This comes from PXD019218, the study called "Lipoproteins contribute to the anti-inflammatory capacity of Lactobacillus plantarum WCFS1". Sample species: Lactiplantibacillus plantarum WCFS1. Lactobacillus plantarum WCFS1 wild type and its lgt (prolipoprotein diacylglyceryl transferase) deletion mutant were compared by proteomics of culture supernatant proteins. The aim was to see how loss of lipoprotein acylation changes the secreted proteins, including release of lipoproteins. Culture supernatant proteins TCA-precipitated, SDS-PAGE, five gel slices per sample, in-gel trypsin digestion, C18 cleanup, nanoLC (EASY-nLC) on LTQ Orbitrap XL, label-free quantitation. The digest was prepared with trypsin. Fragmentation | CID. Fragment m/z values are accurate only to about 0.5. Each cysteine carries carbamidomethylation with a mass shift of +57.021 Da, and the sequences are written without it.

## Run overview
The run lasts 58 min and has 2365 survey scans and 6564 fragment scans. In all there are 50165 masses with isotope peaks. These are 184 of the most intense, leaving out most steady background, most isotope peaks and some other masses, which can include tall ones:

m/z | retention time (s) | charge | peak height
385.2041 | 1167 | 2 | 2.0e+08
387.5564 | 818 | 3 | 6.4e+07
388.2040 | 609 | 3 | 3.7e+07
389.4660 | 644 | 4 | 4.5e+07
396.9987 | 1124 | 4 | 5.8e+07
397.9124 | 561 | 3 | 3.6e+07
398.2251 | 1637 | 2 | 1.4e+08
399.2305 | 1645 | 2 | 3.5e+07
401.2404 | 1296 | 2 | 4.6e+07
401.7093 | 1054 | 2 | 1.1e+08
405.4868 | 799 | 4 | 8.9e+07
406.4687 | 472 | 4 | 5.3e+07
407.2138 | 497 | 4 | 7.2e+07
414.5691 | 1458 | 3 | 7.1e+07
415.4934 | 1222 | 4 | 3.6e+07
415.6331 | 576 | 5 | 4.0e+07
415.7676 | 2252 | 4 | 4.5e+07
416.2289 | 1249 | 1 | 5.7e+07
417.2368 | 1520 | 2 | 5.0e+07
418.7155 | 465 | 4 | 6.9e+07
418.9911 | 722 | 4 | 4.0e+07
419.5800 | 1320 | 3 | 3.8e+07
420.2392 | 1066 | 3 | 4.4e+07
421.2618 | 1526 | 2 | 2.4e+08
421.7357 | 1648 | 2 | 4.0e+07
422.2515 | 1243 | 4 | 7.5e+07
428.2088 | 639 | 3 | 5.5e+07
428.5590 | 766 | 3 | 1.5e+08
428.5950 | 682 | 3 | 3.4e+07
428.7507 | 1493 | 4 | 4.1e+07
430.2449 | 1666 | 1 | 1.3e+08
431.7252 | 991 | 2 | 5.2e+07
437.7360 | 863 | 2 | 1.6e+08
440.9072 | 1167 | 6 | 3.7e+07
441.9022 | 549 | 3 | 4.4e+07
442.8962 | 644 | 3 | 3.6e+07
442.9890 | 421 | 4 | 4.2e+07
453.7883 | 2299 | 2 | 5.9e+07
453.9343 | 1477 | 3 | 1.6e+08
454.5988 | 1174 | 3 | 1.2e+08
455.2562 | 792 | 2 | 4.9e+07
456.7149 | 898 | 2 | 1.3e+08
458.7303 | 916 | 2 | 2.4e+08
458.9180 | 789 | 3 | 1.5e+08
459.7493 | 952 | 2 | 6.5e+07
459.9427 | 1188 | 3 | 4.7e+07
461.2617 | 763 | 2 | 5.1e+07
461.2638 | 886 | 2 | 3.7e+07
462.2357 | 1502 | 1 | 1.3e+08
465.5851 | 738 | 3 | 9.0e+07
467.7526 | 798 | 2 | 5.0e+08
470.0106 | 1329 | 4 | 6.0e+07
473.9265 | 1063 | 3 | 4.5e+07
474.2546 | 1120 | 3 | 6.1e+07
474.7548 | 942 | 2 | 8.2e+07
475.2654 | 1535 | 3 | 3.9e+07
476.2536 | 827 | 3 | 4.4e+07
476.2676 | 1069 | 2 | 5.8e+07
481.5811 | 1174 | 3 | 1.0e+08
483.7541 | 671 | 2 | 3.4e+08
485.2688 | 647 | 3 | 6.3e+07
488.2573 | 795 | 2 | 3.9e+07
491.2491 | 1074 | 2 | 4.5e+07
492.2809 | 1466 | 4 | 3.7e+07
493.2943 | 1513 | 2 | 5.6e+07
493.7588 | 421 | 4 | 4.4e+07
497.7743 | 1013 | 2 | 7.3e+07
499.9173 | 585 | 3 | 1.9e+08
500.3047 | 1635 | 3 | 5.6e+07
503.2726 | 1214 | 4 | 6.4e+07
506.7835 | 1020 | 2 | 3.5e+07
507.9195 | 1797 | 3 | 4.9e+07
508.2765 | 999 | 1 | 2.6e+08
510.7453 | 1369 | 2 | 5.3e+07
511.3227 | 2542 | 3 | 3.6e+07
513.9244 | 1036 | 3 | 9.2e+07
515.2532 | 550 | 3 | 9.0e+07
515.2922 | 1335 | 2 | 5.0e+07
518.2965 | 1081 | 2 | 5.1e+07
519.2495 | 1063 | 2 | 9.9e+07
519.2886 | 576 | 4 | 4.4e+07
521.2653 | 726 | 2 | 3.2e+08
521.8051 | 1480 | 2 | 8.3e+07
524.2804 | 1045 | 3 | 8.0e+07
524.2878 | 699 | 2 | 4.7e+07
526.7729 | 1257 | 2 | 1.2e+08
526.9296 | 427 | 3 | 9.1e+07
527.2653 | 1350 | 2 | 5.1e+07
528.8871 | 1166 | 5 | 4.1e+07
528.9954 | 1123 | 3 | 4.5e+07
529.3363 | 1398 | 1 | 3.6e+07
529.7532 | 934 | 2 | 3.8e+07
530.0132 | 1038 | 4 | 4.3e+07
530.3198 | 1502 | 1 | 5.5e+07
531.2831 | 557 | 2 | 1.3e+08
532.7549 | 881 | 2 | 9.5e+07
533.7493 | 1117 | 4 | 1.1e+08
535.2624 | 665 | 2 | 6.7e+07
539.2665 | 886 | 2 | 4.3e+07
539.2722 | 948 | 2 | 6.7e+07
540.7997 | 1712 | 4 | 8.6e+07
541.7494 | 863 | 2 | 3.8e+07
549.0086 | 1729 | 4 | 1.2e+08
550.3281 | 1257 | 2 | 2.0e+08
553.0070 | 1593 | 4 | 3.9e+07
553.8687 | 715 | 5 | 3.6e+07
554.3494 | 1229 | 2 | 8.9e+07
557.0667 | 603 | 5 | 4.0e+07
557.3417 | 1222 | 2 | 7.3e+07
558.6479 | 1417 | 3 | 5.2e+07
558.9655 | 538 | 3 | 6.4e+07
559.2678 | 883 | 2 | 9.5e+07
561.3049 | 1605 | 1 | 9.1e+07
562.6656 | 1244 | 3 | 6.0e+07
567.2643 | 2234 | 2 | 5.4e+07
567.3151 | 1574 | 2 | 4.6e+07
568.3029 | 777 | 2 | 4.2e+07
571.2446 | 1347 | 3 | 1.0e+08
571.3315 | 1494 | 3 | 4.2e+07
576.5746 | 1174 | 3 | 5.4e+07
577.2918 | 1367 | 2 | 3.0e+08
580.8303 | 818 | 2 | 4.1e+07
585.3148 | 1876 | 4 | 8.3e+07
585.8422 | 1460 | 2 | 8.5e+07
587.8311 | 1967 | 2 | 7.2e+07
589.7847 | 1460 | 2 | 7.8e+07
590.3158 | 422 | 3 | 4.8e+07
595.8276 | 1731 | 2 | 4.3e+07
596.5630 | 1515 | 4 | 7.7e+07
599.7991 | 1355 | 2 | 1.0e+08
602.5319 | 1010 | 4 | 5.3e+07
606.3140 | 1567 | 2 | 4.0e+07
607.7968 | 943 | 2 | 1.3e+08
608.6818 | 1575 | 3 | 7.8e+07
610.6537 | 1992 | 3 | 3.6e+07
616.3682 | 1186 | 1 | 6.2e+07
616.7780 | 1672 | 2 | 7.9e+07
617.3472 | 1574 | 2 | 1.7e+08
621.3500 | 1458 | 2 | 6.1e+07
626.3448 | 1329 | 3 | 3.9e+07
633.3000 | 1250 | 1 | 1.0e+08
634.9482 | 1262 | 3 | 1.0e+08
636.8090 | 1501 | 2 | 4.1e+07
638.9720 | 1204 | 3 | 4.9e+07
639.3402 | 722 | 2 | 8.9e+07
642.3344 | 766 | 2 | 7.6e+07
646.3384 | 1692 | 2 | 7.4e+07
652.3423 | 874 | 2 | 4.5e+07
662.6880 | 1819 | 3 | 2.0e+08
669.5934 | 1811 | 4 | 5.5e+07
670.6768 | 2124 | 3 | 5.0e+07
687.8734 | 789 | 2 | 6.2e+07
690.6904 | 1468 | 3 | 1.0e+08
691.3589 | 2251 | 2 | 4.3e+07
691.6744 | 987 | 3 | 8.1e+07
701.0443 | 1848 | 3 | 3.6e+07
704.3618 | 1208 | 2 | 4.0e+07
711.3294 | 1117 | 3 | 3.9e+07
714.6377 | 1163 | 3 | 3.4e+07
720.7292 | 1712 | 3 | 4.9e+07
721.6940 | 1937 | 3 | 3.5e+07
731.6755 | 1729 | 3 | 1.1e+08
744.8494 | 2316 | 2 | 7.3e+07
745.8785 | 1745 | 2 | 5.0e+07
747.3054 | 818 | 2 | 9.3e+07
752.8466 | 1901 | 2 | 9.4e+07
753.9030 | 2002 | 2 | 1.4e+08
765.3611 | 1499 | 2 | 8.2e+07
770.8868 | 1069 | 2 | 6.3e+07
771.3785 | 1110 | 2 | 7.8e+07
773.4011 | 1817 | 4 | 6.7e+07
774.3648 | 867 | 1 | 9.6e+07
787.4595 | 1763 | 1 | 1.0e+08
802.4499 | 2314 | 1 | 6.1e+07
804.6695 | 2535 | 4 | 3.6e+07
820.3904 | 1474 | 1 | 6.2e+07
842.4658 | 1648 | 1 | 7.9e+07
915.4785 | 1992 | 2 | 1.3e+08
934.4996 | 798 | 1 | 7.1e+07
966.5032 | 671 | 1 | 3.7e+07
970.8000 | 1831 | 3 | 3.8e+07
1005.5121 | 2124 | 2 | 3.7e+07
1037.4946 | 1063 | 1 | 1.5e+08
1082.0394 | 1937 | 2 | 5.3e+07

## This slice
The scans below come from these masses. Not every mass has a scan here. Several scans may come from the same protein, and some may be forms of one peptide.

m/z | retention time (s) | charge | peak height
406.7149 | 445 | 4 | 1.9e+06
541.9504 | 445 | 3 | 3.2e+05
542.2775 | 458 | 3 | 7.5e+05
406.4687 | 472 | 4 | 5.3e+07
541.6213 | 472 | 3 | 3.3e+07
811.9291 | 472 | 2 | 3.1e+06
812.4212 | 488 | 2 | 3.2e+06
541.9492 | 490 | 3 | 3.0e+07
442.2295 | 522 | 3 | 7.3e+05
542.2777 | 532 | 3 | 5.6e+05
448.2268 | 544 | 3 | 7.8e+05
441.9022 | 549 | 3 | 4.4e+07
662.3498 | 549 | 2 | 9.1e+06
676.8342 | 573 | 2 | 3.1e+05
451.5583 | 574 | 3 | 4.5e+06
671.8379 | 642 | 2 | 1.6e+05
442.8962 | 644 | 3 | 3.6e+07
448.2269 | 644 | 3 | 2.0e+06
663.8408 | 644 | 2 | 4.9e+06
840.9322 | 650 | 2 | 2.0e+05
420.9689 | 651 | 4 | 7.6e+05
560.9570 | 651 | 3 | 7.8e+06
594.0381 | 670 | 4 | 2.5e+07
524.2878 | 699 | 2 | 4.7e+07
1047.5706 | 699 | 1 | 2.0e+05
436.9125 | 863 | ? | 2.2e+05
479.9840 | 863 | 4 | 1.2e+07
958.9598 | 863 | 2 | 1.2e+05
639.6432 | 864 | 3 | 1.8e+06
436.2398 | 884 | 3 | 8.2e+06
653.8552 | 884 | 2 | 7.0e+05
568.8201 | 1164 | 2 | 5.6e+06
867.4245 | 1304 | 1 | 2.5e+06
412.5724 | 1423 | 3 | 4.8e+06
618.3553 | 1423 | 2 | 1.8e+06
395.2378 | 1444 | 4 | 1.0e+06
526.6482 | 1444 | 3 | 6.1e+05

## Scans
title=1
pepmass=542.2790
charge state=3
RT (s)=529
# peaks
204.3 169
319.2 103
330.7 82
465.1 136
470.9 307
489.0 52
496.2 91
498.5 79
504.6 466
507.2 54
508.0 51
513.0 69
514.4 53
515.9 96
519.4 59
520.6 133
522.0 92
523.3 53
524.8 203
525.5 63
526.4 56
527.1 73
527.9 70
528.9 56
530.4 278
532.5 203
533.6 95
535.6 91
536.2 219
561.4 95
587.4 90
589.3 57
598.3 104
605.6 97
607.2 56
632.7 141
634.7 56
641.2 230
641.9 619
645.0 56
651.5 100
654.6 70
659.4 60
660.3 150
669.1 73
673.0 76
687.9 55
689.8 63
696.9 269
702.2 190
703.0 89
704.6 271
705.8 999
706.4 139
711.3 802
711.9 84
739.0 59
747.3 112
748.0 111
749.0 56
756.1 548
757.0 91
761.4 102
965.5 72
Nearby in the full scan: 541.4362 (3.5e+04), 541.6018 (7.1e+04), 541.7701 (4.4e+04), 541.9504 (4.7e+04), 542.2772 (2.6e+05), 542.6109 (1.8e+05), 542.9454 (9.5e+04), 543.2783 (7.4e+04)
Explained peaks: 204.3 = y2, 319.2 = y3, 330.7 = y6^2+, 470.9 = y12^3+, 504.6 = y13^3+, 561.4 = y5, 598.3 = y10^2+, 641.9 = y11^2+, 660.3 = y6, 705.8 = y12^2+, 711.3 = b12^2+, 756.1 = y13^2+, 965.5 = b8
Shortlist:
1) ITKSEYN[+0.9840]QVNKN[+0.9840]GK [0.55]
2) ITKSEYNQ[+0.9840]VNKN[+0.9840]GK [0.40]
From: Lipoprotein, FMN-binding protein (lp_1070, F9UMN8)

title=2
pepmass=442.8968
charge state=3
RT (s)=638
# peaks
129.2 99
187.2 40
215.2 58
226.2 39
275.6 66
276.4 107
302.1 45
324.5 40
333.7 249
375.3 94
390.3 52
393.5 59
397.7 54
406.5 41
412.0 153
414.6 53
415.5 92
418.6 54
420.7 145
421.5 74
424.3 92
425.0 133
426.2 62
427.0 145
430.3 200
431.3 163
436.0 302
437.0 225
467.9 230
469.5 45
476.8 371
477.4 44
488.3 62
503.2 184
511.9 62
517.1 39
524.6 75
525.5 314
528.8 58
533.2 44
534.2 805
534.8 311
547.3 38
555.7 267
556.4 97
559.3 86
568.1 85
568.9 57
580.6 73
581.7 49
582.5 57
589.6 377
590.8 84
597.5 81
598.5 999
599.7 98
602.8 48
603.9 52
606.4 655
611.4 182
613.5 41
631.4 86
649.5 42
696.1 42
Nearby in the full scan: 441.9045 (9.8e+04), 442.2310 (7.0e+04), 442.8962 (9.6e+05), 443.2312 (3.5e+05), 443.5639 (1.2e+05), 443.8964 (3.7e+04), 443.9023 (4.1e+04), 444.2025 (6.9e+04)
Explained peaks: 129.2 = y1-18, 276.4 = y2, 375.3 = b3, 390.3 = y3, 469.5 = b8^2+, 476.8 = y8^2+, 503.2 = y4, 533.2 = b5, 534.2 = y9^2+, 598.5 = y10^2+, 631.4 = y5
Shortlist:
1) MKDGTYKLNEK [0.99]
From: Lipoprotein, FMN-binding protein (lp_1070, F9UMN8)

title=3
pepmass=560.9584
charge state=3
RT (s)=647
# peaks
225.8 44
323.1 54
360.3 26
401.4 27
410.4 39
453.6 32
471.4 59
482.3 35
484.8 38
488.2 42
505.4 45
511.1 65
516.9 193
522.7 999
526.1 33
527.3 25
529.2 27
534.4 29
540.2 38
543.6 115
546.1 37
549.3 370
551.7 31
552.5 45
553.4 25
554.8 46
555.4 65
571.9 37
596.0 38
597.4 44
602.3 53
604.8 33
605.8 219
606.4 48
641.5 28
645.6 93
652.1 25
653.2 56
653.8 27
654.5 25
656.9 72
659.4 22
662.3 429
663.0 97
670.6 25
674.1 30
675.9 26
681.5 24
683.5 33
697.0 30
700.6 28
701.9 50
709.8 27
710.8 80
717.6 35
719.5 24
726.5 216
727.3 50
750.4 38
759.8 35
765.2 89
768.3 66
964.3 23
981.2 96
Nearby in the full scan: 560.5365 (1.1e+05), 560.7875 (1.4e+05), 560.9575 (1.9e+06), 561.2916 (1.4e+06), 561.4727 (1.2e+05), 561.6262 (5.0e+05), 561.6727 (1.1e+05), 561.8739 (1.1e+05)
Explained peaks: 488.2 = y4, 516.9 = y13-18^3+ or y13-17^3+, 522.7 = y13^3+, 602.3 = y5, 605.8 = y10^2+, 662.3 = y11^2+, 710.8 = b12^2+, 726.5 = y12^2+, 765.2 = y6, 981.2 = y8
Shortlist:
1) DNKITKSEYNQVNK [0.99]
From: Lipoprotein, FMN-binding protein (lp_1070, F9UMN8)

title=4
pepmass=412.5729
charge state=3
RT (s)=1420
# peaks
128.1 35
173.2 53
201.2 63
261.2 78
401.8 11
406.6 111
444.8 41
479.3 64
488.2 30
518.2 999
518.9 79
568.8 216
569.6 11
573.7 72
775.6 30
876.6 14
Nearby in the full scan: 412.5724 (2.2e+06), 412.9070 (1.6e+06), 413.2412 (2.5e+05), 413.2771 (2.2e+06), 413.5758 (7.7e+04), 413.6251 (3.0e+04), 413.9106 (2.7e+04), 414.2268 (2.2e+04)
Explained peaks: 173.2 = a2, 201.2 = b2, 261.2 = y2, 406.6 = p-18^3+, 444.8 = y8^2+, 479.3 = b9-18^2+, 488.2 = b9^2+, 518.2 = y9^2+, 568.8 = y10^2+
Shortlist:
1) VTFAITVKDNK [0.90]
From: Lipoprotein, FMN-binding protein (lp_1070, F9UMN8)

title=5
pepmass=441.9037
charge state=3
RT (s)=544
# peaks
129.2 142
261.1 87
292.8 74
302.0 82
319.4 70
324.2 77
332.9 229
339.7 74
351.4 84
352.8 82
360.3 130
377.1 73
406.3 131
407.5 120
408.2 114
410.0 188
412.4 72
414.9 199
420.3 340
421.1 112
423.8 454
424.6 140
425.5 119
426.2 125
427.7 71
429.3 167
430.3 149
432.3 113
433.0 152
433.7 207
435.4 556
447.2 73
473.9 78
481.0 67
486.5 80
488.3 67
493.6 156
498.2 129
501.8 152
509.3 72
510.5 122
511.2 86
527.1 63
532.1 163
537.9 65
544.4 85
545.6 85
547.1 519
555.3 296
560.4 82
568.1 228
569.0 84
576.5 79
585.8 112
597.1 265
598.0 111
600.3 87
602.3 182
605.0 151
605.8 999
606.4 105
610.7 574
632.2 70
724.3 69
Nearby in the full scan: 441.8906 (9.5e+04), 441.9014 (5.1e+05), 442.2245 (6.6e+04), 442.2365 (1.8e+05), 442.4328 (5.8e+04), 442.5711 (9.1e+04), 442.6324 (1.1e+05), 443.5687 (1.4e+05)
Against scan 3, the neutral mass is about 357.16 Da lighter. Recurring here: scan 3's y4, y5 and y10^2+.
Explained peaks: 261.1 = y2, 302.0 = y5^2+, 360.3 = y3, 412.4 = b4-18, 473.9 = b8-18^2+, 488.3 = y4, 555.3 = y9^2+, 602.3 = y5, 605.8 = y10^2+
Shortlist:
1) ITKSEYNQVNK [0.99]
From: Lipoprotein, FMN-binding protein (lp_1070, F9UMN8)

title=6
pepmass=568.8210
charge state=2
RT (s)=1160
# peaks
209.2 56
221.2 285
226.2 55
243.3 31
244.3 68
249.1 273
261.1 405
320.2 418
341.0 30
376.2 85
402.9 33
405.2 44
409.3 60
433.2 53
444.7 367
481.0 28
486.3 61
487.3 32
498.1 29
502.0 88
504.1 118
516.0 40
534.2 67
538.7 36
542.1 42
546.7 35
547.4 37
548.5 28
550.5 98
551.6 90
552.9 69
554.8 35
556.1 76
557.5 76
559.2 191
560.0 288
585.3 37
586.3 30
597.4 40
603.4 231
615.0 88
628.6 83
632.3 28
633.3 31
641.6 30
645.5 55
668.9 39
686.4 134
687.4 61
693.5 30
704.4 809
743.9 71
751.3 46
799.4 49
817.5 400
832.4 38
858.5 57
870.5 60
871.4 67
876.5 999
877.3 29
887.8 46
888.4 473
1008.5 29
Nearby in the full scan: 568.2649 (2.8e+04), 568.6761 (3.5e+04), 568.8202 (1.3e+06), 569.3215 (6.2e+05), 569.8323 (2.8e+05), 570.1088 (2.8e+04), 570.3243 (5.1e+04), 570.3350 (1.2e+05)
Explained peaks: 221.2 = a2, 249.1 = b2, 261.1 = y2, 320.2 = b3, 376.2 = y3, 405.2 = a4, 433.2 = b4, 444.7 = y8^2+, 486.3 = y4-18, 504.1 = y4, 560.0 = p-18^2+, 585.3 = y5-18, 603.4 = y5, 633.3 = b6, 686.4 = y6-18, 704.4 = y6, 799.4 = y7-18, 817.5 = y7, 858.5 = b8-18, 870.5 = y8-18, 871.4 = y8-17, 876.5 = b8, 877.3 = b8 isotope, 888.4 = y8
Shortlist:
1) TFAITVKDNK [0.99]
From: Lipoprotein, FMN-binding protein (lp_1070, F9UMN8)

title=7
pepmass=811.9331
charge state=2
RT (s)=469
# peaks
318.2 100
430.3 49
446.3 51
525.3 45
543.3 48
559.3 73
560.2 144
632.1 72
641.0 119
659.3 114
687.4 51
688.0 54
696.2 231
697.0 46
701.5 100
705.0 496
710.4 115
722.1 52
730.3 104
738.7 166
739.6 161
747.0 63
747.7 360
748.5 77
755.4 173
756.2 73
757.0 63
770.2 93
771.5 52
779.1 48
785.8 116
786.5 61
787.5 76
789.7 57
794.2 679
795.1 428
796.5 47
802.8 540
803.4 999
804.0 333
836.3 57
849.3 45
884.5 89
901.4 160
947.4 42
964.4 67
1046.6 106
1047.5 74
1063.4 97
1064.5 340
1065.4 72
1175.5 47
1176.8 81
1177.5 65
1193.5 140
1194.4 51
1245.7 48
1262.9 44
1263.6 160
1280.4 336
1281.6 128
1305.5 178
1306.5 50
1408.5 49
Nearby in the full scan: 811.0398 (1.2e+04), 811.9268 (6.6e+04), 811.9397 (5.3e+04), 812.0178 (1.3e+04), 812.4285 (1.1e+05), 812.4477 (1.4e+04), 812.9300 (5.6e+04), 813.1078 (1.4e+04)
Relative to scan 5, this peptide measures about 299.16 Da heavier. Shifted by that mass, divided by the ion's charge: that scan's y2 to 560.2 (y5 here), y3 to 659.3 (y6 here), y4 to 787.5 (y7 here), y5 to 901.4 (y8 here), y9^2+ to 705.0 (y12^2+ here).
Explained peaks: 318.2 = y3, 430.3 = b4, 446.3 = y4, 543.3 = y5-17, 559.3 = b5, 560.2 = y5, 641.0 = y11^2+, 659.3 = y6, 705.0 = y12^2+, 710.4 = b12^2+, 738.7 = b13^2+, 755.4 = y13^2+, 787.5 = y7, 802.8 = p-18^2+, 836.3 = b7, 884.5 = y8-17, 901.4 = y8, 947.4 = b8-17, 964.4 = b8, 1063.4 = b9, 1064.5 = y9, 1065.4 = y9 isotope, 1175.5 = y10-18, 1177.5 = b10, 1193.5 = y10, 1194.4 = y10 isotope, 1263.6 = y11-17, 1280.4 = y11, 1281.6 = y11 isotope, 1305.5 = b11, 1306.5 = b11 isotope, 1408.5 = y12
Shortlist:
1) ITKSEYNQVNKNGK [0.99]
From: Lipoprotein, FMN-binding protein (lp_1070, F9UMN8)

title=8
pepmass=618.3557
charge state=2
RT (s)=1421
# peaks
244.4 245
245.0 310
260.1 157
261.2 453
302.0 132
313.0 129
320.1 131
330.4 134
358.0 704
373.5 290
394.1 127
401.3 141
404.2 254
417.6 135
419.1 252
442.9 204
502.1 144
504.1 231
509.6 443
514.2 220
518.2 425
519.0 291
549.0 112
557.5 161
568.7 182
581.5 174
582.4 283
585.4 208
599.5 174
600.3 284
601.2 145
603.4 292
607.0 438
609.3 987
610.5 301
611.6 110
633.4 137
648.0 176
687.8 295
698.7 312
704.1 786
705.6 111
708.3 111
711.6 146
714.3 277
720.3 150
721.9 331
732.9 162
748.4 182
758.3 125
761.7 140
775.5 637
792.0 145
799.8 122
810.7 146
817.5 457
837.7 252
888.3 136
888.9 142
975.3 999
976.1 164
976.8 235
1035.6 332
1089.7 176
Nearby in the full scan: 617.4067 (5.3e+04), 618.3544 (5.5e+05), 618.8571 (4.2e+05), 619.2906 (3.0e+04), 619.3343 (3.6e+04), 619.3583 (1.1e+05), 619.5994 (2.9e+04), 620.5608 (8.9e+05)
Against scan 6, the neutral mass is about 99.07 Da heavier. Shared peaks include that scan's y2, y4, y5, y6, y7 and y8. Moved by the same mass: scan 6's b3 to 419.1 (b4 here).
Explained peaks: 261.2 = y2, 320.1 = a3, 401.3 = b4-18, 419.1 = b4, 504.1 = y4, 514.2 = b5-18, 518.2 = y9^2+, 603.4 = y5, 609.3 = p-18^2+, 633.4 = b6, 704.1 = y6, 817.5 = y7, 888.3 = y8, 1035.6 = y9, 1089.7 = b10
Shortlist:
1) VTFAITVKDNK [0.99]
From: Lipoprotein, FMN-binding protein (lp_1070, F9UMN8)

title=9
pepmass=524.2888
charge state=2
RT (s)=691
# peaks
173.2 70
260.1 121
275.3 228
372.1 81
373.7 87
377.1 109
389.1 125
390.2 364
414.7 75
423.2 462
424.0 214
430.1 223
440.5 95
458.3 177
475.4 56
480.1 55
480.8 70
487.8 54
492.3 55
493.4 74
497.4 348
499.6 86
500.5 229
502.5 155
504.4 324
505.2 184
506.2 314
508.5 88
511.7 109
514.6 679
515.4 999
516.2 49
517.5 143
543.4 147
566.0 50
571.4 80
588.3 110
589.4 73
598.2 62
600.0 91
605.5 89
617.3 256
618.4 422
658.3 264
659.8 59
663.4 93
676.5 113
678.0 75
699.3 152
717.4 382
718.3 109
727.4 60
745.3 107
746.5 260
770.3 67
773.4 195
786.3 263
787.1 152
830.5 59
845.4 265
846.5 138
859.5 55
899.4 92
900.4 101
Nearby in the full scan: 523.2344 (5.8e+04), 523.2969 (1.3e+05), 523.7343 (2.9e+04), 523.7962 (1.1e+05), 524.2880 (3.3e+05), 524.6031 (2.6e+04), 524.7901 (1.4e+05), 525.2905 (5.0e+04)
Explained peaks: 275.3 = y3, 373.7 = y7^2+, 390.2 = y4, 480.8 = y9^2+, 515.4 = p-18^2+, 543.4 = b5, 618.4 = y6, 658.3 = b6, 746.5 = y7, 773.4 = b7, 830.5 = b8, 859.5 = y8
Shortlist:
1) STIKIDN[+0.9840]GAK [0.99]
From: Lipoprotein, FMN-binding protein (lp_1070, F9UMN8)

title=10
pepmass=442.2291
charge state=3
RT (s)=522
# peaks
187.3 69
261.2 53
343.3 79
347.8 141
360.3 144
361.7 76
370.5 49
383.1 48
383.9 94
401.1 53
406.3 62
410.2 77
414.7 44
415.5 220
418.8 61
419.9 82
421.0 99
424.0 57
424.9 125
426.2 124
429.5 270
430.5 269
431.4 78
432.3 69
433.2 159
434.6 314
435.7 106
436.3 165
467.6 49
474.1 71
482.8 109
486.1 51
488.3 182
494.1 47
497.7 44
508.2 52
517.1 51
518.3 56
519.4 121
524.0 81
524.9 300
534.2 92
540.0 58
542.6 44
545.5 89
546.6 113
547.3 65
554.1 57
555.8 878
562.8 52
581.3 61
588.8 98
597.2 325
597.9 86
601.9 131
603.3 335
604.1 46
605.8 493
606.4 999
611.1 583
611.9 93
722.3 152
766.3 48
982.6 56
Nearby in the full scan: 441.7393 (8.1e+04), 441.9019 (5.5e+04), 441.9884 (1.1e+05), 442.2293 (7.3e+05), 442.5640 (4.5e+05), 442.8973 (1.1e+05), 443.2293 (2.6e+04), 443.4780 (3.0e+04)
Compared with scan 5, the neutral mass is about 0.98 Da heavier. The peaks in common include that scan's y2, y3, y4 and y9^2+.
Explained peaks: 187.3 = a2, 261.2 = y2, 360.3 = y3, 361.7 = b6^2+, 383.9 = y6^2+, 436.3 = p-18^3+, 488.3 = y4, 524.0 = b9-18^2+, 555.8 = y9^2+, 603.3 = y5, 604.1 = y5 isotope, 606.4 = y10^2+, 722.3 = b6, 982.6 = y8
Shortlist:
1) ITKSEYN[+0.9840]QVNK [0.80]
2) ITKSEYNQ[+0.9840]VNK [0.15]
From: Lipoprotein, FMN-binding protein (lp_1070, F9UMN8)

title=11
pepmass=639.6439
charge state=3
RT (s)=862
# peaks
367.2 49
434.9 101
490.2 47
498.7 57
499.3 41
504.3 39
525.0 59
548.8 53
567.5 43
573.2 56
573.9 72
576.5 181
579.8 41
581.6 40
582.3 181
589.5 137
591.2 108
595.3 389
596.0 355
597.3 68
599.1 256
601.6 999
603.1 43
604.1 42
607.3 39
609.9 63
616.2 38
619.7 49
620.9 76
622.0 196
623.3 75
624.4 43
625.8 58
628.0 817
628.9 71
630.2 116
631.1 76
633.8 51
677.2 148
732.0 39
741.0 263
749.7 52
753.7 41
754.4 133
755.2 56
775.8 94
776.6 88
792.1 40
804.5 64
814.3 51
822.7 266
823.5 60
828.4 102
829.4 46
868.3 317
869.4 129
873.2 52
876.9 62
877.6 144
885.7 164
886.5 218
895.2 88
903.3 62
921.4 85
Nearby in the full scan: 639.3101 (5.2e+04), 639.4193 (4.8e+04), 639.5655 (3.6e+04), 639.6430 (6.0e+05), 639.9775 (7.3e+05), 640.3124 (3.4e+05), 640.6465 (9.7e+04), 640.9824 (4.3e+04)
Explained peaks: 367.2 = y3, 434.9 = y7^2+, 504.3 = y4, 582.3 = b10^2+ or y14^3+, 591.2 = y5, 601.6 = y15^3+, 677.2 = y11^2+, 741.0 = y12^2+, 754.4 = y6, 755.2 = y6 isotope, 775.8 = b13^2+, 822.7 = y13^2+, 868.3 = y7, 869.4 = y7 isotope, 885.7 = b15^2+, 921.4 = b8
Shortlist:
1) DGTYKLNEKNYSHGYK [0.99]
From: Lipoprotein, FMN-binding protein (lp_1070, F9UMN8)

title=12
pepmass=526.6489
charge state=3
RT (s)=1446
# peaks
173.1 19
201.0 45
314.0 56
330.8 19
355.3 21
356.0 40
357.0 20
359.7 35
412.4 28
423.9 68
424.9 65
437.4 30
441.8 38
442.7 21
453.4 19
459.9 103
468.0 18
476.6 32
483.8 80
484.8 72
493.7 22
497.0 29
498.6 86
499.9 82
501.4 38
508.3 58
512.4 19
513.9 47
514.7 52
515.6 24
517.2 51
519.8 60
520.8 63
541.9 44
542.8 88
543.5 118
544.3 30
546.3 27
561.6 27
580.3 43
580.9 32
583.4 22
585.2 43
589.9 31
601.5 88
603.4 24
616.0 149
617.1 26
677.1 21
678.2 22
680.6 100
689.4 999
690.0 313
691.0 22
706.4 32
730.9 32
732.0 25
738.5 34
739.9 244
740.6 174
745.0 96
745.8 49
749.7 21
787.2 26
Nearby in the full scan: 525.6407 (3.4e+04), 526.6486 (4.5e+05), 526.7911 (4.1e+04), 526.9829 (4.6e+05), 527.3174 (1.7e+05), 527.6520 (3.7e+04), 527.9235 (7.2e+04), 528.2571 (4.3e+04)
Compared with scan 4, this peptide measures about 342.23 Da heavier. Recurring here: scan 4's b2. Moved by the same mass, divided by the ion's charge: scan 4's y2 to 603.4 (y5 here), y8^2+ to 616.0 (y11^2+ here), y9^2+ to 689.4 (y12^2+ here), y10^2+ to 739.9 (y13^2+ here).
Explained peaks: 201.0 = b2, 459.9 = y12^3+, 603.4 = y5, 616.0 = y11^2+, 680.6 = y12-18^2+, 689.4 = y12^2+, 739.9 = y13^2+
Shortlist:
1) VTFAITVKDNKITK [0.99]
From: Lipoprotein, FMN-binding protein (lp_1070, F9UMN8)

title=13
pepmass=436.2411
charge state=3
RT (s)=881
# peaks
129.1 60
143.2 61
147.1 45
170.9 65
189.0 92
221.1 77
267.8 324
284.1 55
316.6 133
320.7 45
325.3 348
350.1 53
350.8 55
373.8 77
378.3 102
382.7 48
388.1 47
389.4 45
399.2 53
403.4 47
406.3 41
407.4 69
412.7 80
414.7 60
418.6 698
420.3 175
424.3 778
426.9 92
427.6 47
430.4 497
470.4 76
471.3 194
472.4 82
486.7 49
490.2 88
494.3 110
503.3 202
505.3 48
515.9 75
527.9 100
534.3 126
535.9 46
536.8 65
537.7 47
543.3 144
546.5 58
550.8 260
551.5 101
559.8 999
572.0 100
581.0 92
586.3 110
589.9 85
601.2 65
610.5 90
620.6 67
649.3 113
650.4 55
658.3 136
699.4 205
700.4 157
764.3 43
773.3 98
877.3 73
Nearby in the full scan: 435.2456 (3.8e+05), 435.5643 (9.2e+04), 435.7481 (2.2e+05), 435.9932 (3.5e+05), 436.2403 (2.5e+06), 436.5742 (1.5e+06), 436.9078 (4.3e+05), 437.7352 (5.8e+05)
Relative to scan 9, the neutral mass is about 259.14 Da heavier. Recurring here: scan 9's b5, b6 and b7. Moved by the same mass, divided by the ion's charge: scan 9's y3 to 534.3 (y5 here), y4 to 649.3 (y6 here), y6 to 877.3 (y8 here), y7^2+ to 503.3 (y9^2+ here), y9^2+ to 610.5 (y11^2+ here).
Explained peaks: 129.1 = y1-18, 147.1 = y1, 189.0 = b2, 267.8 = y5^2+, 284.1 = b3-18, 325.3 = y6^2+, 378.3 = b7-18^2+, 382.7 = y7^2+, 406.3 = y3, 430.4 = p-18^3+, 494.3 = y9-18^2+, 503.3 = y9^2+, 534.3 = y5, 543.3 = b5, 550.8 = y10-18^2+, 559.8 = y10^2+, 572.0 = b11-18^2+, 581.0 = b11^2+, 610.5 = y11^2+, 649.3 = y6, 650.4 = y6 isotope, 658.3 = b6, 764.3 = y7, 773.3 = b7, 877.3 = y8
Shortlist:
1) STIKIDN[+0.9840]GAKMK [0.99]
From: Lipoprotein, FMN-binding protein (lp_1070, F9UMN8)

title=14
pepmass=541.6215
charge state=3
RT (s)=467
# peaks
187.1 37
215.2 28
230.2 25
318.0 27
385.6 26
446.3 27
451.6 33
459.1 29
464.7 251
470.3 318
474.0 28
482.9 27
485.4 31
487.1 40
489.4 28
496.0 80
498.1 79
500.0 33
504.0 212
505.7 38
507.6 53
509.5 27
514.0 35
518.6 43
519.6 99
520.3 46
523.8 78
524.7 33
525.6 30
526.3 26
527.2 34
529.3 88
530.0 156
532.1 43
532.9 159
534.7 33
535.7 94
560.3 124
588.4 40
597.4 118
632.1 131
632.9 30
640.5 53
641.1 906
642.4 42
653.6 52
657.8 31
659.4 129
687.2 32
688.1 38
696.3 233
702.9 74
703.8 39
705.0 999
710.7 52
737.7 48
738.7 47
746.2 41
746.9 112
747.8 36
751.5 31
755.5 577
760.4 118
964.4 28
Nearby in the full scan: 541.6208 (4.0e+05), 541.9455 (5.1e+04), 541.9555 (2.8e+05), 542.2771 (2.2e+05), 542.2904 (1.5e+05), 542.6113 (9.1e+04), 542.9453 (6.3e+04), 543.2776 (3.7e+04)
Same neutral mass as scan 7, in a different charge state and at about the same time. Recurring here: scan 7's b8, y4, y5, y6, y11^2+, y12^2+ and y13^2+.
Explained peaks: 215.2 = b2, 446.3 = y4, 470.3 = y12^3+, 482.9 = b8^2+, 504.0 = y13^3+, 532.9 = y9^2+, 535.7 = p-18^3+, 560.3 = y5, 597.4 = y10^2+, 632.1 = y11-18^2+, 641.1 = y11^2+, 659.4 = y6, 696.3 = y12-17^2+ or y12-18^2+, 705.0 = y12^2+, 755.5 = y13^2+, 964.4 = b8
Shortlist:
1) ITKSEYNQVNKNGK [0.99]
From: Lipoprotein, FMN-binding protein (lp_1070, F9UMN8)

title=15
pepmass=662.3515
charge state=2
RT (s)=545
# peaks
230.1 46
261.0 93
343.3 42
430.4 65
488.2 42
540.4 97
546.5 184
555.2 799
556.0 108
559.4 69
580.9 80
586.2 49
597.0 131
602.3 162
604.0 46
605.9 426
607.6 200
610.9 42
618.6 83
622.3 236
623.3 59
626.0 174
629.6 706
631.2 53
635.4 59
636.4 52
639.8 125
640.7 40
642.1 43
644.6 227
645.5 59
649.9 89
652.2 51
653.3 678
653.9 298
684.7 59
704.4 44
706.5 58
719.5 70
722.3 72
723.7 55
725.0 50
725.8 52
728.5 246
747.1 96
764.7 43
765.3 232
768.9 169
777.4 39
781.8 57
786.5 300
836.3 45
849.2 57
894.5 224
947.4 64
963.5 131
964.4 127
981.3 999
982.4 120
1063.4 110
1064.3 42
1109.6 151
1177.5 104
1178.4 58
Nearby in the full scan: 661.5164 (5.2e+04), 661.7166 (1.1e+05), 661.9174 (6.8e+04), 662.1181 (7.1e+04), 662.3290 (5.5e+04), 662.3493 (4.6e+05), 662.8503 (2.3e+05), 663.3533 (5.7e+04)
Same neutral mass as scan 5, at another charge and at about the same time. Shared peaks include that scan's y2, y4, y5, y9^2+ and y10^2+.
Explained peaks: 261.0 = y2, 430.4 = b4, 488.2 = y4, 555.2 = y9^2+, 559.4 = b5, 602.3 = y5, 605.9 = y10^2+, 653.3 = p-18^2+, 704.4 = b6-18, 722.3 = b6, 765.3 = y6, 836.3 = b7, 894.5 = y7, 947.4 = b8-17, 981.3 = y8, 982.4 = y8 isotope, 1063.4 = b9, 1064.3 = b9 isotope, 1109.6 = y9, 1177.5 = b10, 1178.4 = b10 isotope
Shortlist:
1) ITKSEYNQVNK [0.99]
From: Lipoprotein, FMN-binding protein (lp_1070, F9UMN8)

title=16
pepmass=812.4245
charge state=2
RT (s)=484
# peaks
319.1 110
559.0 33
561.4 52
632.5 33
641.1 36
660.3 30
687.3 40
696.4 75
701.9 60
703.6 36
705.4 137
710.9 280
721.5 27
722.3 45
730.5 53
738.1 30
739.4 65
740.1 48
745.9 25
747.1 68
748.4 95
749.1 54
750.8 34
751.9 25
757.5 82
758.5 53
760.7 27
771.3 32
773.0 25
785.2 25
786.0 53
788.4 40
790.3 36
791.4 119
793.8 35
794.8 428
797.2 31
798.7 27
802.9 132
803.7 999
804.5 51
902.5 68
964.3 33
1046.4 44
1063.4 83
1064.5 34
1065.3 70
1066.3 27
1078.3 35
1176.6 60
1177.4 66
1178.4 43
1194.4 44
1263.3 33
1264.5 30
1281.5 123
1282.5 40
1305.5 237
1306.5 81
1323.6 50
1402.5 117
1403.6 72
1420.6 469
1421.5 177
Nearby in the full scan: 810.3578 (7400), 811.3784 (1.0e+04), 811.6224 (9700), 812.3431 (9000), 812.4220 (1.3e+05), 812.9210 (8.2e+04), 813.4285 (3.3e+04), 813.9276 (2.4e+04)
Relative to scan 7, the neutral mass is about 0.98 Da heavier. Shared peaks include scan 7's b5, b8, b9, b11 and b12^2+.
Explained peaks: 319.1 = y3, 559.0 = b5, 660.3 = y6, 705.4 = y12^2+ or b6-17, 710.9 = b12^2+, 722.3 = b6, 771.3 = y7-17, 788.4 = y7, 803.7 = p-18^2+, 902.5 = y8, 964.3 = b8, 1046.4 = b9-17, 1063.4 = b9, 1064.5 = b9 isotope, 1194.4 = y10, 1281.5 = y11, 1282.5 = y11 isotope, 1305.5 = b11, 1306.5 = b11 isotope, 1402.5 = b12-18, 1420.6 = b12, 1421.5 = b12 isotope
Shortlist:
1) ITKSEYNQVNKN[+0.9840]GK [0.98]
From: Lipoprotein, FMN-binding protein (lp_1070, F9UMN8)

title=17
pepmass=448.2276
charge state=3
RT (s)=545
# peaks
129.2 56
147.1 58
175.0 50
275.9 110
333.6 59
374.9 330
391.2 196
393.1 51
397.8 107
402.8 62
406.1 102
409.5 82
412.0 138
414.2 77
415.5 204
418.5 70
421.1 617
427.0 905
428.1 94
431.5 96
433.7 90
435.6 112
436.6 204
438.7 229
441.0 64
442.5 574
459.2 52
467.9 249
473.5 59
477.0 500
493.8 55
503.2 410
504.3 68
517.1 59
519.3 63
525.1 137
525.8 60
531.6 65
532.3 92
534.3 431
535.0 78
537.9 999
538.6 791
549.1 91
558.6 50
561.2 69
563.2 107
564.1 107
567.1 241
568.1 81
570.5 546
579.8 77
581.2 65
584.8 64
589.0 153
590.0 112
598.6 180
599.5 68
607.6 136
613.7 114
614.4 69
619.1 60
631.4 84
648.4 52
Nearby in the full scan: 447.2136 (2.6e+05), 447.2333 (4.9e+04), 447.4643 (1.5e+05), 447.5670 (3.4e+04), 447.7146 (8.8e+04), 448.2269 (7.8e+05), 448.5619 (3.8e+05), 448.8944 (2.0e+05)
Against scan 2, this peptide measures about 15.99 Da heavier. The peaks in common include that scan's y4 and y5. Moved by the same mass: scan 2's b3 to 391.2, b5 to 549.1.
Explained peaks: 147.1 = y1, 275.9 = b2 or y2, 391.2 = b3, 397.8 = y6^2+, 421.1 = b7^2+, 442.5 = p-18^3+, 477.0 = y8^2+ or b8^2+, 503.2 = y4, 504.3 = y4 isotope, 525.1 = b9-18^2+ or y9-18^2+, 534.3 = y9^2+ or b9^2+, 549.1 = b5, 598.6 = b10^2+ or y10^2+, 631.4 = y5
Shortlist:
1) M[+15.9949]KDGTYKLNEK [0.99]
From: Lipoprotein, FMN-binding protein (lp_1070, F9UMN8)

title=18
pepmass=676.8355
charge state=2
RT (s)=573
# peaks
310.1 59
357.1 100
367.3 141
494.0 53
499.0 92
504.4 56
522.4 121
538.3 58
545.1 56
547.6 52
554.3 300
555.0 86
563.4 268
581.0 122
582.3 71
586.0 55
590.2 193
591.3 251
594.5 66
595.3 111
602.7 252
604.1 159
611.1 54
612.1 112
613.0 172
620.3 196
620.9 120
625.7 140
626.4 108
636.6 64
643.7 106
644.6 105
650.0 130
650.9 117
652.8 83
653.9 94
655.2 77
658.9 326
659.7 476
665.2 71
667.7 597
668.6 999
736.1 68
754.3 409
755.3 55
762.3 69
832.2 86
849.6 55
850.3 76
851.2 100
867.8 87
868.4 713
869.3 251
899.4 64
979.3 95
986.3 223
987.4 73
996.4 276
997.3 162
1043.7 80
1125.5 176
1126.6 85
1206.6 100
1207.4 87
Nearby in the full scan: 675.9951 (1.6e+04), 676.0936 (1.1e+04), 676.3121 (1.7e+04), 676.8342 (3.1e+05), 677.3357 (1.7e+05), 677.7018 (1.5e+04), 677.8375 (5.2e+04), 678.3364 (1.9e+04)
Compared with scan 11, this peptide measures about 564.25 Da lighter. Recurring here: that scan's y3, y4, y5, y6 and y7. Moved by the same mass: that scan's b8 to 357.1 (b3 here).
Explained peaks: 310.1 = y2, 357.1 = b3, 367.3 = y3, 499.0 = y8^2+, 504.4 = y4, 522.4 = b9^2+, 554.3 = y9-18^2+, 563.4 = y9^2+, 582.3 = b5-17, 591.3 = y5, 620.3 = y10^2+, 667.7 = p-18^2+, 754.3 = y6, 755.3 = y6 isotope, 762.3 = b6, 849.6 = b7, 850.3 = y7-18, 868.4 = y7, 869.3 = y7 isotope, 986.3 = b8, 987.4 = b8 isotope, 996.4 = y8, 997.3 = y8 isotope, 1125.5 = y9, 1126.6 = y9 isotope, 1206.6 = b10, 1207.4 = b10 isotope
Shortlist:
1) LNEKNYSHGYK [0.99]
From: Lipoprotein, FMN-binding protein (lp_1070, F9UMN8)

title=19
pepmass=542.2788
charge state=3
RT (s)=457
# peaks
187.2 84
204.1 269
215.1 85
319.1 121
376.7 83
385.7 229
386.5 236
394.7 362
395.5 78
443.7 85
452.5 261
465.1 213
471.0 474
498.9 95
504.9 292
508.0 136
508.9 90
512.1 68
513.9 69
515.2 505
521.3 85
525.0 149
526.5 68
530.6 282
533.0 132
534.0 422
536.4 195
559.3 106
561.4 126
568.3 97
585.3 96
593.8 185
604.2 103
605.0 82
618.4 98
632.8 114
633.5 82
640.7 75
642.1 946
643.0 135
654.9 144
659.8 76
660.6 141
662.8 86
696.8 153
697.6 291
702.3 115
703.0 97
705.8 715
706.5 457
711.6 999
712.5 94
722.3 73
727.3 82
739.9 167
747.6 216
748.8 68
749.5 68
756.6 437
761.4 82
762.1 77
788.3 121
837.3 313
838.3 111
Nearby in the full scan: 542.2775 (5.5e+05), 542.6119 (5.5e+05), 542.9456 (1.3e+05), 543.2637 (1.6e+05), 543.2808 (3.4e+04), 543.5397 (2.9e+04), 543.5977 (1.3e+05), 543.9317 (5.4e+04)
Relative to scan 16, the neutral mass is about 0.98 Da heavier. The peaks in common include scan 16's b5, b6, y3, y6 and y7.
Explained peaks: 187.2 = a2 or y2-17, 204.1 = y2, 215.1 = b2, 319.1 = y3, 394.7 = y7^2+, 452.5 = y8^2+, 471.0 = y12^3+, 533.0 = b9^2+, 534.0 = y9^2+, 536.4 = p-18^3+, 559.3 = b5, 561.4 = y5, 642.1 = y11^2+, 660.6 = y6, 705.8 = y12^2+, 711.6 = b12^2+, 722.3 = b6, 739.9 = b13^2+, 756.6 = y13^2+, 788.3 = y7, 837.3 = b7, 838.3 = b7 isotope
Shortlist:
1) ITKSEYN[+0.9840]QVNKN[+0.9840]GK [0.98]
From: Lipoprotein, FMN-binding protein (lp_1070, F9UMN8)

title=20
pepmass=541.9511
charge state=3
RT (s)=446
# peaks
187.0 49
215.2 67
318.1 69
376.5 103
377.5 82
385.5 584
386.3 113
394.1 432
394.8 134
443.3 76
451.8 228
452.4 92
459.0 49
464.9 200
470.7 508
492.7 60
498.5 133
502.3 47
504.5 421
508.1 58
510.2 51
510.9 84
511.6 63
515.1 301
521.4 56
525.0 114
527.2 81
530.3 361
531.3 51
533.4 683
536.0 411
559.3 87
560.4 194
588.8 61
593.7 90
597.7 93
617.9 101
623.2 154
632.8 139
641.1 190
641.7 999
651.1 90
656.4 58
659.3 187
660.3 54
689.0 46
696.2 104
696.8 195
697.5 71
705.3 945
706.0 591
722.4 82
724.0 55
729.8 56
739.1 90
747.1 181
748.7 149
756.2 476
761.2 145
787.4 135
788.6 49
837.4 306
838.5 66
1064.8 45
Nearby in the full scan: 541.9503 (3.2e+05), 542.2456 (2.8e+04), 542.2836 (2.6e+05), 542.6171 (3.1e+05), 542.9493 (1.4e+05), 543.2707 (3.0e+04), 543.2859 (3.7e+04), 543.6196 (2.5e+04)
Against scan 19, the neutral mass is about 0.98 Da lighter. The peaks in common include scan 19's b2, b5, b6, b7, y11^2+, y12^3+ and y13^2+.
Explained peaks: 215.2 = b2, 318.1 = y3, 394.1 = y7^2+, 451.8 = y8^2+, 470.7 = y12^3+, 504.5 = y13^3+, 533.4 = y9^2+, 536.0 = p-18^3+, 559.3 = b5, 560.4 = y5, 588.8 = y10-18^2+, 597.7 = y10^2+, 641.7 = y11^2+, 659.3 = y6, 660.3 = y6 isotope, 705.3 = y12^2+, 722.4 = b6, 747.1 = y13-18^2+, 756.2 = y13^2+, 787.4 = y7, 788.6 = y7 isotope, 837.4 = b7, 838.5 = b7 isotope
Shortlist:
1) ITKSEYN[+0.9840]QVNKNGK [0.95]
From: Lipoprotein, FMN-binding protein (lp_1070, F9UMN8)

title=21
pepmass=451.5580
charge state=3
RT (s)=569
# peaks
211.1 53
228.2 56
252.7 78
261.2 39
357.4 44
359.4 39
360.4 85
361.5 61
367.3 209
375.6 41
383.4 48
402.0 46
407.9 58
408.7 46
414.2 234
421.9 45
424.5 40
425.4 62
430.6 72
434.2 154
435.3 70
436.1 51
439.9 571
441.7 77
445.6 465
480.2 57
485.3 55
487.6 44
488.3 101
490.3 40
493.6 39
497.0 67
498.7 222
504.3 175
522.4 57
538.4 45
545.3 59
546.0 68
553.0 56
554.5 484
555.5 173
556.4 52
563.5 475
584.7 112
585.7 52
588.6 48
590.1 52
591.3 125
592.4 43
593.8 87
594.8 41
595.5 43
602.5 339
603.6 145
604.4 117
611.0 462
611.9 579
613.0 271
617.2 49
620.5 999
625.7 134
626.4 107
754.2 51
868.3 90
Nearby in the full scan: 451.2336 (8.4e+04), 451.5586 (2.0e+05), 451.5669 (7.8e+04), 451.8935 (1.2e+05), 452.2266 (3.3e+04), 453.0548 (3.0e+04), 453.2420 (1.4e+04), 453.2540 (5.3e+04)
Same neutral mass as scan 18, at another charge and at about the same time. Shared peaks include that scan's y3, y4, y5, y6, y7, y8^2+, y9^2+ and y10^2+.
Explained peaks: 211.1 = b2-17, 228.2 = b2, 367.3 = y3, 414.2 = y10^3+, 425.4 = b7^2+, 445.6 = p-18^3+, 485.3 = b4, 498.7 = y8^2+, 504.3 = y4, 522.4 = b9^2+, 554.5 = y9-18^2+, 563.5 = y9^2+, 591.3 = y5, 592.4 = y5 isotope, 620.5 = y10^2+, 754.2 = y6, 868.3 = y7
Shortlist:
1) LNEKNYSHGYK [0.99]
From: Lipoprotein, FMN-binding protein (lp_1070, F9UMN8)

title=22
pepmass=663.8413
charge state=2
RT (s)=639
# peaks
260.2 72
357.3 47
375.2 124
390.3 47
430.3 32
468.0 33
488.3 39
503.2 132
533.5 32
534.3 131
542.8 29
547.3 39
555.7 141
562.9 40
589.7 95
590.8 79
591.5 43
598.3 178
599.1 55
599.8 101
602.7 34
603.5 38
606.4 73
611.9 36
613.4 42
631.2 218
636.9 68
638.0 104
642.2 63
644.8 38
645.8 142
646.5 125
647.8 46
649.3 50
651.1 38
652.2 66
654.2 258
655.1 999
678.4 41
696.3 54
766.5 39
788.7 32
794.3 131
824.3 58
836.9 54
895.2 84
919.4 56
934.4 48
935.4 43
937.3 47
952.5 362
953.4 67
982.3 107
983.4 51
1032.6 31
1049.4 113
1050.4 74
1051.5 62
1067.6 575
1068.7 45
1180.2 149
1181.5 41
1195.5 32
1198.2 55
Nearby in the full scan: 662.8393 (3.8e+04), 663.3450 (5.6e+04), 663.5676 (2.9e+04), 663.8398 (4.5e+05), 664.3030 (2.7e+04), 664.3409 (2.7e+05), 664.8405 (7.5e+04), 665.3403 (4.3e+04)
Same neutral mass as scan 2, at another charge and at about the same time. Recurring here: that scan's b3, y3, y4, y5, y9^2+ and y10^2+.
Explained peaks: 260.2 = b2, 375.2 = b3, 390.3 = y3, 503.2 = y4, 534.3 = y9^2+, 598.3 = y10^2+, 613.4 = y5-18, 631.2 = y5, 655.1 = p-18^2+, 678.4 = b6-18, 696.3 = b6, 794.3 = y6, 824.3 = b7, 895.2 = y7, 919.4 = b8-18, 934.4 = y8-18, 952.5 = y8, 953.4 = y8 isotope, 1049.4 = y9-18, 1067.6 = y9, 1068.7 = y9 isotope, 1195.5 = y10
Shortlist:
1) MKDGTYKLNEK [0.99]
From: Lipoprotein, FMN-binding protein (lp_1070, F9UMN8)

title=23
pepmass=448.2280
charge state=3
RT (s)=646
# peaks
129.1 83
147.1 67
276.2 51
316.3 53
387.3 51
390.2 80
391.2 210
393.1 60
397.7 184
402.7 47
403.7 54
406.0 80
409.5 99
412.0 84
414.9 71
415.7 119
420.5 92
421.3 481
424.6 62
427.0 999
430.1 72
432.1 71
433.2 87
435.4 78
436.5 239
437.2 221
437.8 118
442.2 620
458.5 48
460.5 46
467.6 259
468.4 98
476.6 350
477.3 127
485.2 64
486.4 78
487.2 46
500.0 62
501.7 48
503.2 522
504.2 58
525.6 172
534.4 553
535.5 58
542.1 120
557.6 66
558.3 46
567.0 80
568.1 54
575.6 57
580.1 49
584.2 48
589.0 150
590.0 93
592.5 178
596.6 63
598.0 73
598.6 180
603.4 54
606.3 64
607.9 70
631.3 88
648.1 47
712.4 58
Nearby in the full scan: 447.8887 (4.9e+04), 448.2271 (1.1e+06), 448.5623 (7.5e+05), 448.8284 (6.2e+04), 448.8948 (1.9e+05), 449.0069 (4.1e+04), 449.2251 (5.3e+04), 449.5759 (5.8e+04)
Same precursor as scan 17, but 2 min later. Shared peaks include that scan's b3, y1, y4, y5 and y6^2+.
Explained peaks: 129.1 = y1-18, 147.1 = y1, 316.3 = y5^2+, 390.2 = y3, 391.2 = b3, 397.7 = y6^2+, 430.1 = b4-18, 442.2 = p-18^3+, 476.6 = y8^2+, 503.2 = y4, 504.2 = y4 isotope, 534.4 = y9^2+ or b9^2+, 598.6 = b10^2+ or y10^2+, 631.3 = y5, 712.4 = b6
Shortlist:
1) M[+15.9949]KDGTYKLNEK [0.99]
From: Lipoprotein, FMN-binding protein (lp_1070, F9UMN8)

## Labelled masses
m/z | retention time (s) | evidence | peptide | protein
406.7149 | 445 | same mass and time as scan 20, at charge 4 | ITKSEYN[+0.9840]QVNKNGK | Lipoprotein, FMN-binding protein (F9UMN8)
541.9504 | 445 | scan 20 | ITKSEYN[+0.9840]QVNKNGK | Lipoprotein, FMN-binding protein (F9UMN8)
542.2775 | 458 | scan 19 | ITKSEYN[+0.9840]QVNKN[+0.9840]GK | Lipoprotein, FMN-binding protein (F9UMN8)
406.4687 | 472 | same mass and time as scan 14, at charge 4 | ITKSEYNQVNKNGK | Lipoprotein, FMN-binding protein (F9UMN8)
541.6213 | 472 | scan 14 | ITKSEYNQVNKNGK | Lipoprotein, FMN-binding protein (F9UMN8)
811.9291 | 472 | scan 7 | ITKSEYNQVNKNGK | Lipoprotein, FMN-binding protein (F9UMN8)
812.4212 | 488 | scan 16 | ITKSEYNQVNKN[+0.9840]GK | Lipoprotein, FMN-binding protein (F9UMN8)
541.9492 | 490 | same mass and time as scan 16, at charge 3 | ITKSEYNQVNKN[+0.9840]GK | Lipoprotein, FMN-binding protein (F9UMN8)
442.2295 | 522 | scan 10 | ITKSEYN[+0.9840]QVNK (site uncertain) | Lipoprotein, FMN-binding protein (F9UMN8)
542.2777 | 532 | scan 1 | ITKSEYN[+0.9840]QVNKN[+0.9840]GK (site uncertain) | Lipoprotein, FMN-binding protein (F9UMN8)
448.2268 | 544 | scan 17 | M[+15.9949]KDGTYKLNEK | Lipoprotein, FMN-binding protein (F9UMN8)
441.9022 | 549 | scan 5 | ITKSEYNQVNK | Lipoprotein, FMN-binding protein (F9UMN8)
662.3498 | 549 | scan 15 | ITKSEYNQVNK | Lipoprotein, FMN-binding protein (F9UMN8)
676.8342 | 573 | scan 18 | LNEKNYSHGYK | Lipoprotein, FMN-binding protein (F9UMN8)
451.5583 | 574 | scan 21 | LNEKNYSHGYK | Lipoprotein, FMN-binding protein (F9UMN8)
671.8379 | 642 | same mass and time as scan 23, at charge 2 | M[+15.9949]KDGTYKLNEK | Lipoprotein, FMN-binding protein (F9UMN8)
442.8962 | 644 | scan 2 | MKDGTYKLNEK | Lipoprotein, FMN-binding protein (F9UMN8)
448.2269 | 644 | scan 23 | M[+15.9949]KDGTYKLNEK | Lipoprotein, FMN-binding protein (F9UMN8)
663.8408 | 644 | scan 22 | MKDGTYKLNEK | Lipoprotein, FMN-binding protein (F9UMN8)
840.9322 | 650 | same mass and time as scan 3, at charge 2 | DNKITKSEYNQVNK | Lipoprotein, FMN-binding protein (F9UMN8)
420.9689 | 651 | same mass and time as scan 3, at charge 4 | DNKITKSEYNQVNK | Lipoprotein, FMN-binding protein (F9UMN8)
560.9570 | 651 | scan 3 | DNKITKSEYNQVNK | Lipoprotein, FMN-binding protein (F9UMN8)
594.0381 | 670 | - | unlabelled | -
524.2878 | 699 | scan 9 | STIKIDN[+0.9840]GAK | Lipoprotein, FMN-binding protein (F9UMN8)
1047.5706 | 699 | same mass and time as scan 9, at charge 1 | STIKIDN[+0.9840]GAK | Lipoprotein, FMN-binding protein (F9UMN8)
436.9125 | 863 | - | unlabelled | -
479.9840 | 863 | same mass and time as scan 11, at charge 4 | DGTYKLNEKNYSHGYK | Lipoprotein, FMN-binding protein (F9UMN8)
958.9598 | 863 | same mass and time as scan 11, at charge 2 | DGTYKLNEKNYSHGYK | Lipoprotein, FMN-binding protein (F9UMN8)
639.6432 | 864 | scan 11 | DGTYKLNEKNYSHGYK | Lipoprotein, FMN-binding protein (F9UMN8)
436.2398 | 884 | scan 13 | STIKIDN[+0.9840]GAKMK | Lipoprotein, FMN-binding protein (F9UMN8)
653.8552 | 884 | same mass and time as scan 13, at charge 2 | STIKIDN[+0.9840]GAKMK | Lipoprotein, FMN-binding protein (F9UMN8)
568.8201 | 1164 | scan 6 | TFAITVKDNK | Lipoprotein, FMN-binding protein (F9UMN8)
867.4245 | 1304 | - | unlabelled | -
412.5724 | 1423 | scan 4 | VTFAITVKDNK | Lipoprotein, FMN-binding protein (F9UMN8)
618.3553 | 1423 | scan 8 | VTFAITVKDNK | Lipoprotein, FMN-binding protein (F9UMN8)
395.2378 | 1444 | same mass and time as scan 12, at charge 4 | VTFAITVKDNKITK | Lipoprotein, FMN-binding protein (F9UMN8)
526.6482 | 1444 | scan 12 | VTFAITVKDNKITK | Lipoprotein, FMN-binding protein (F9UMN8)

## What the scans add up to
- Scans 1, 2, 3, 4, 5, 6, 7, 8, 9, 10, 11, 12, 13, 14, 15, 16, 17, 18, 19, 20, 21, 22 and 23: 11 peptides of Lipoprotein, FMN-binding protein (lp_1070, F9UMN8). These scans cover residues 175-227 of its 308 residues.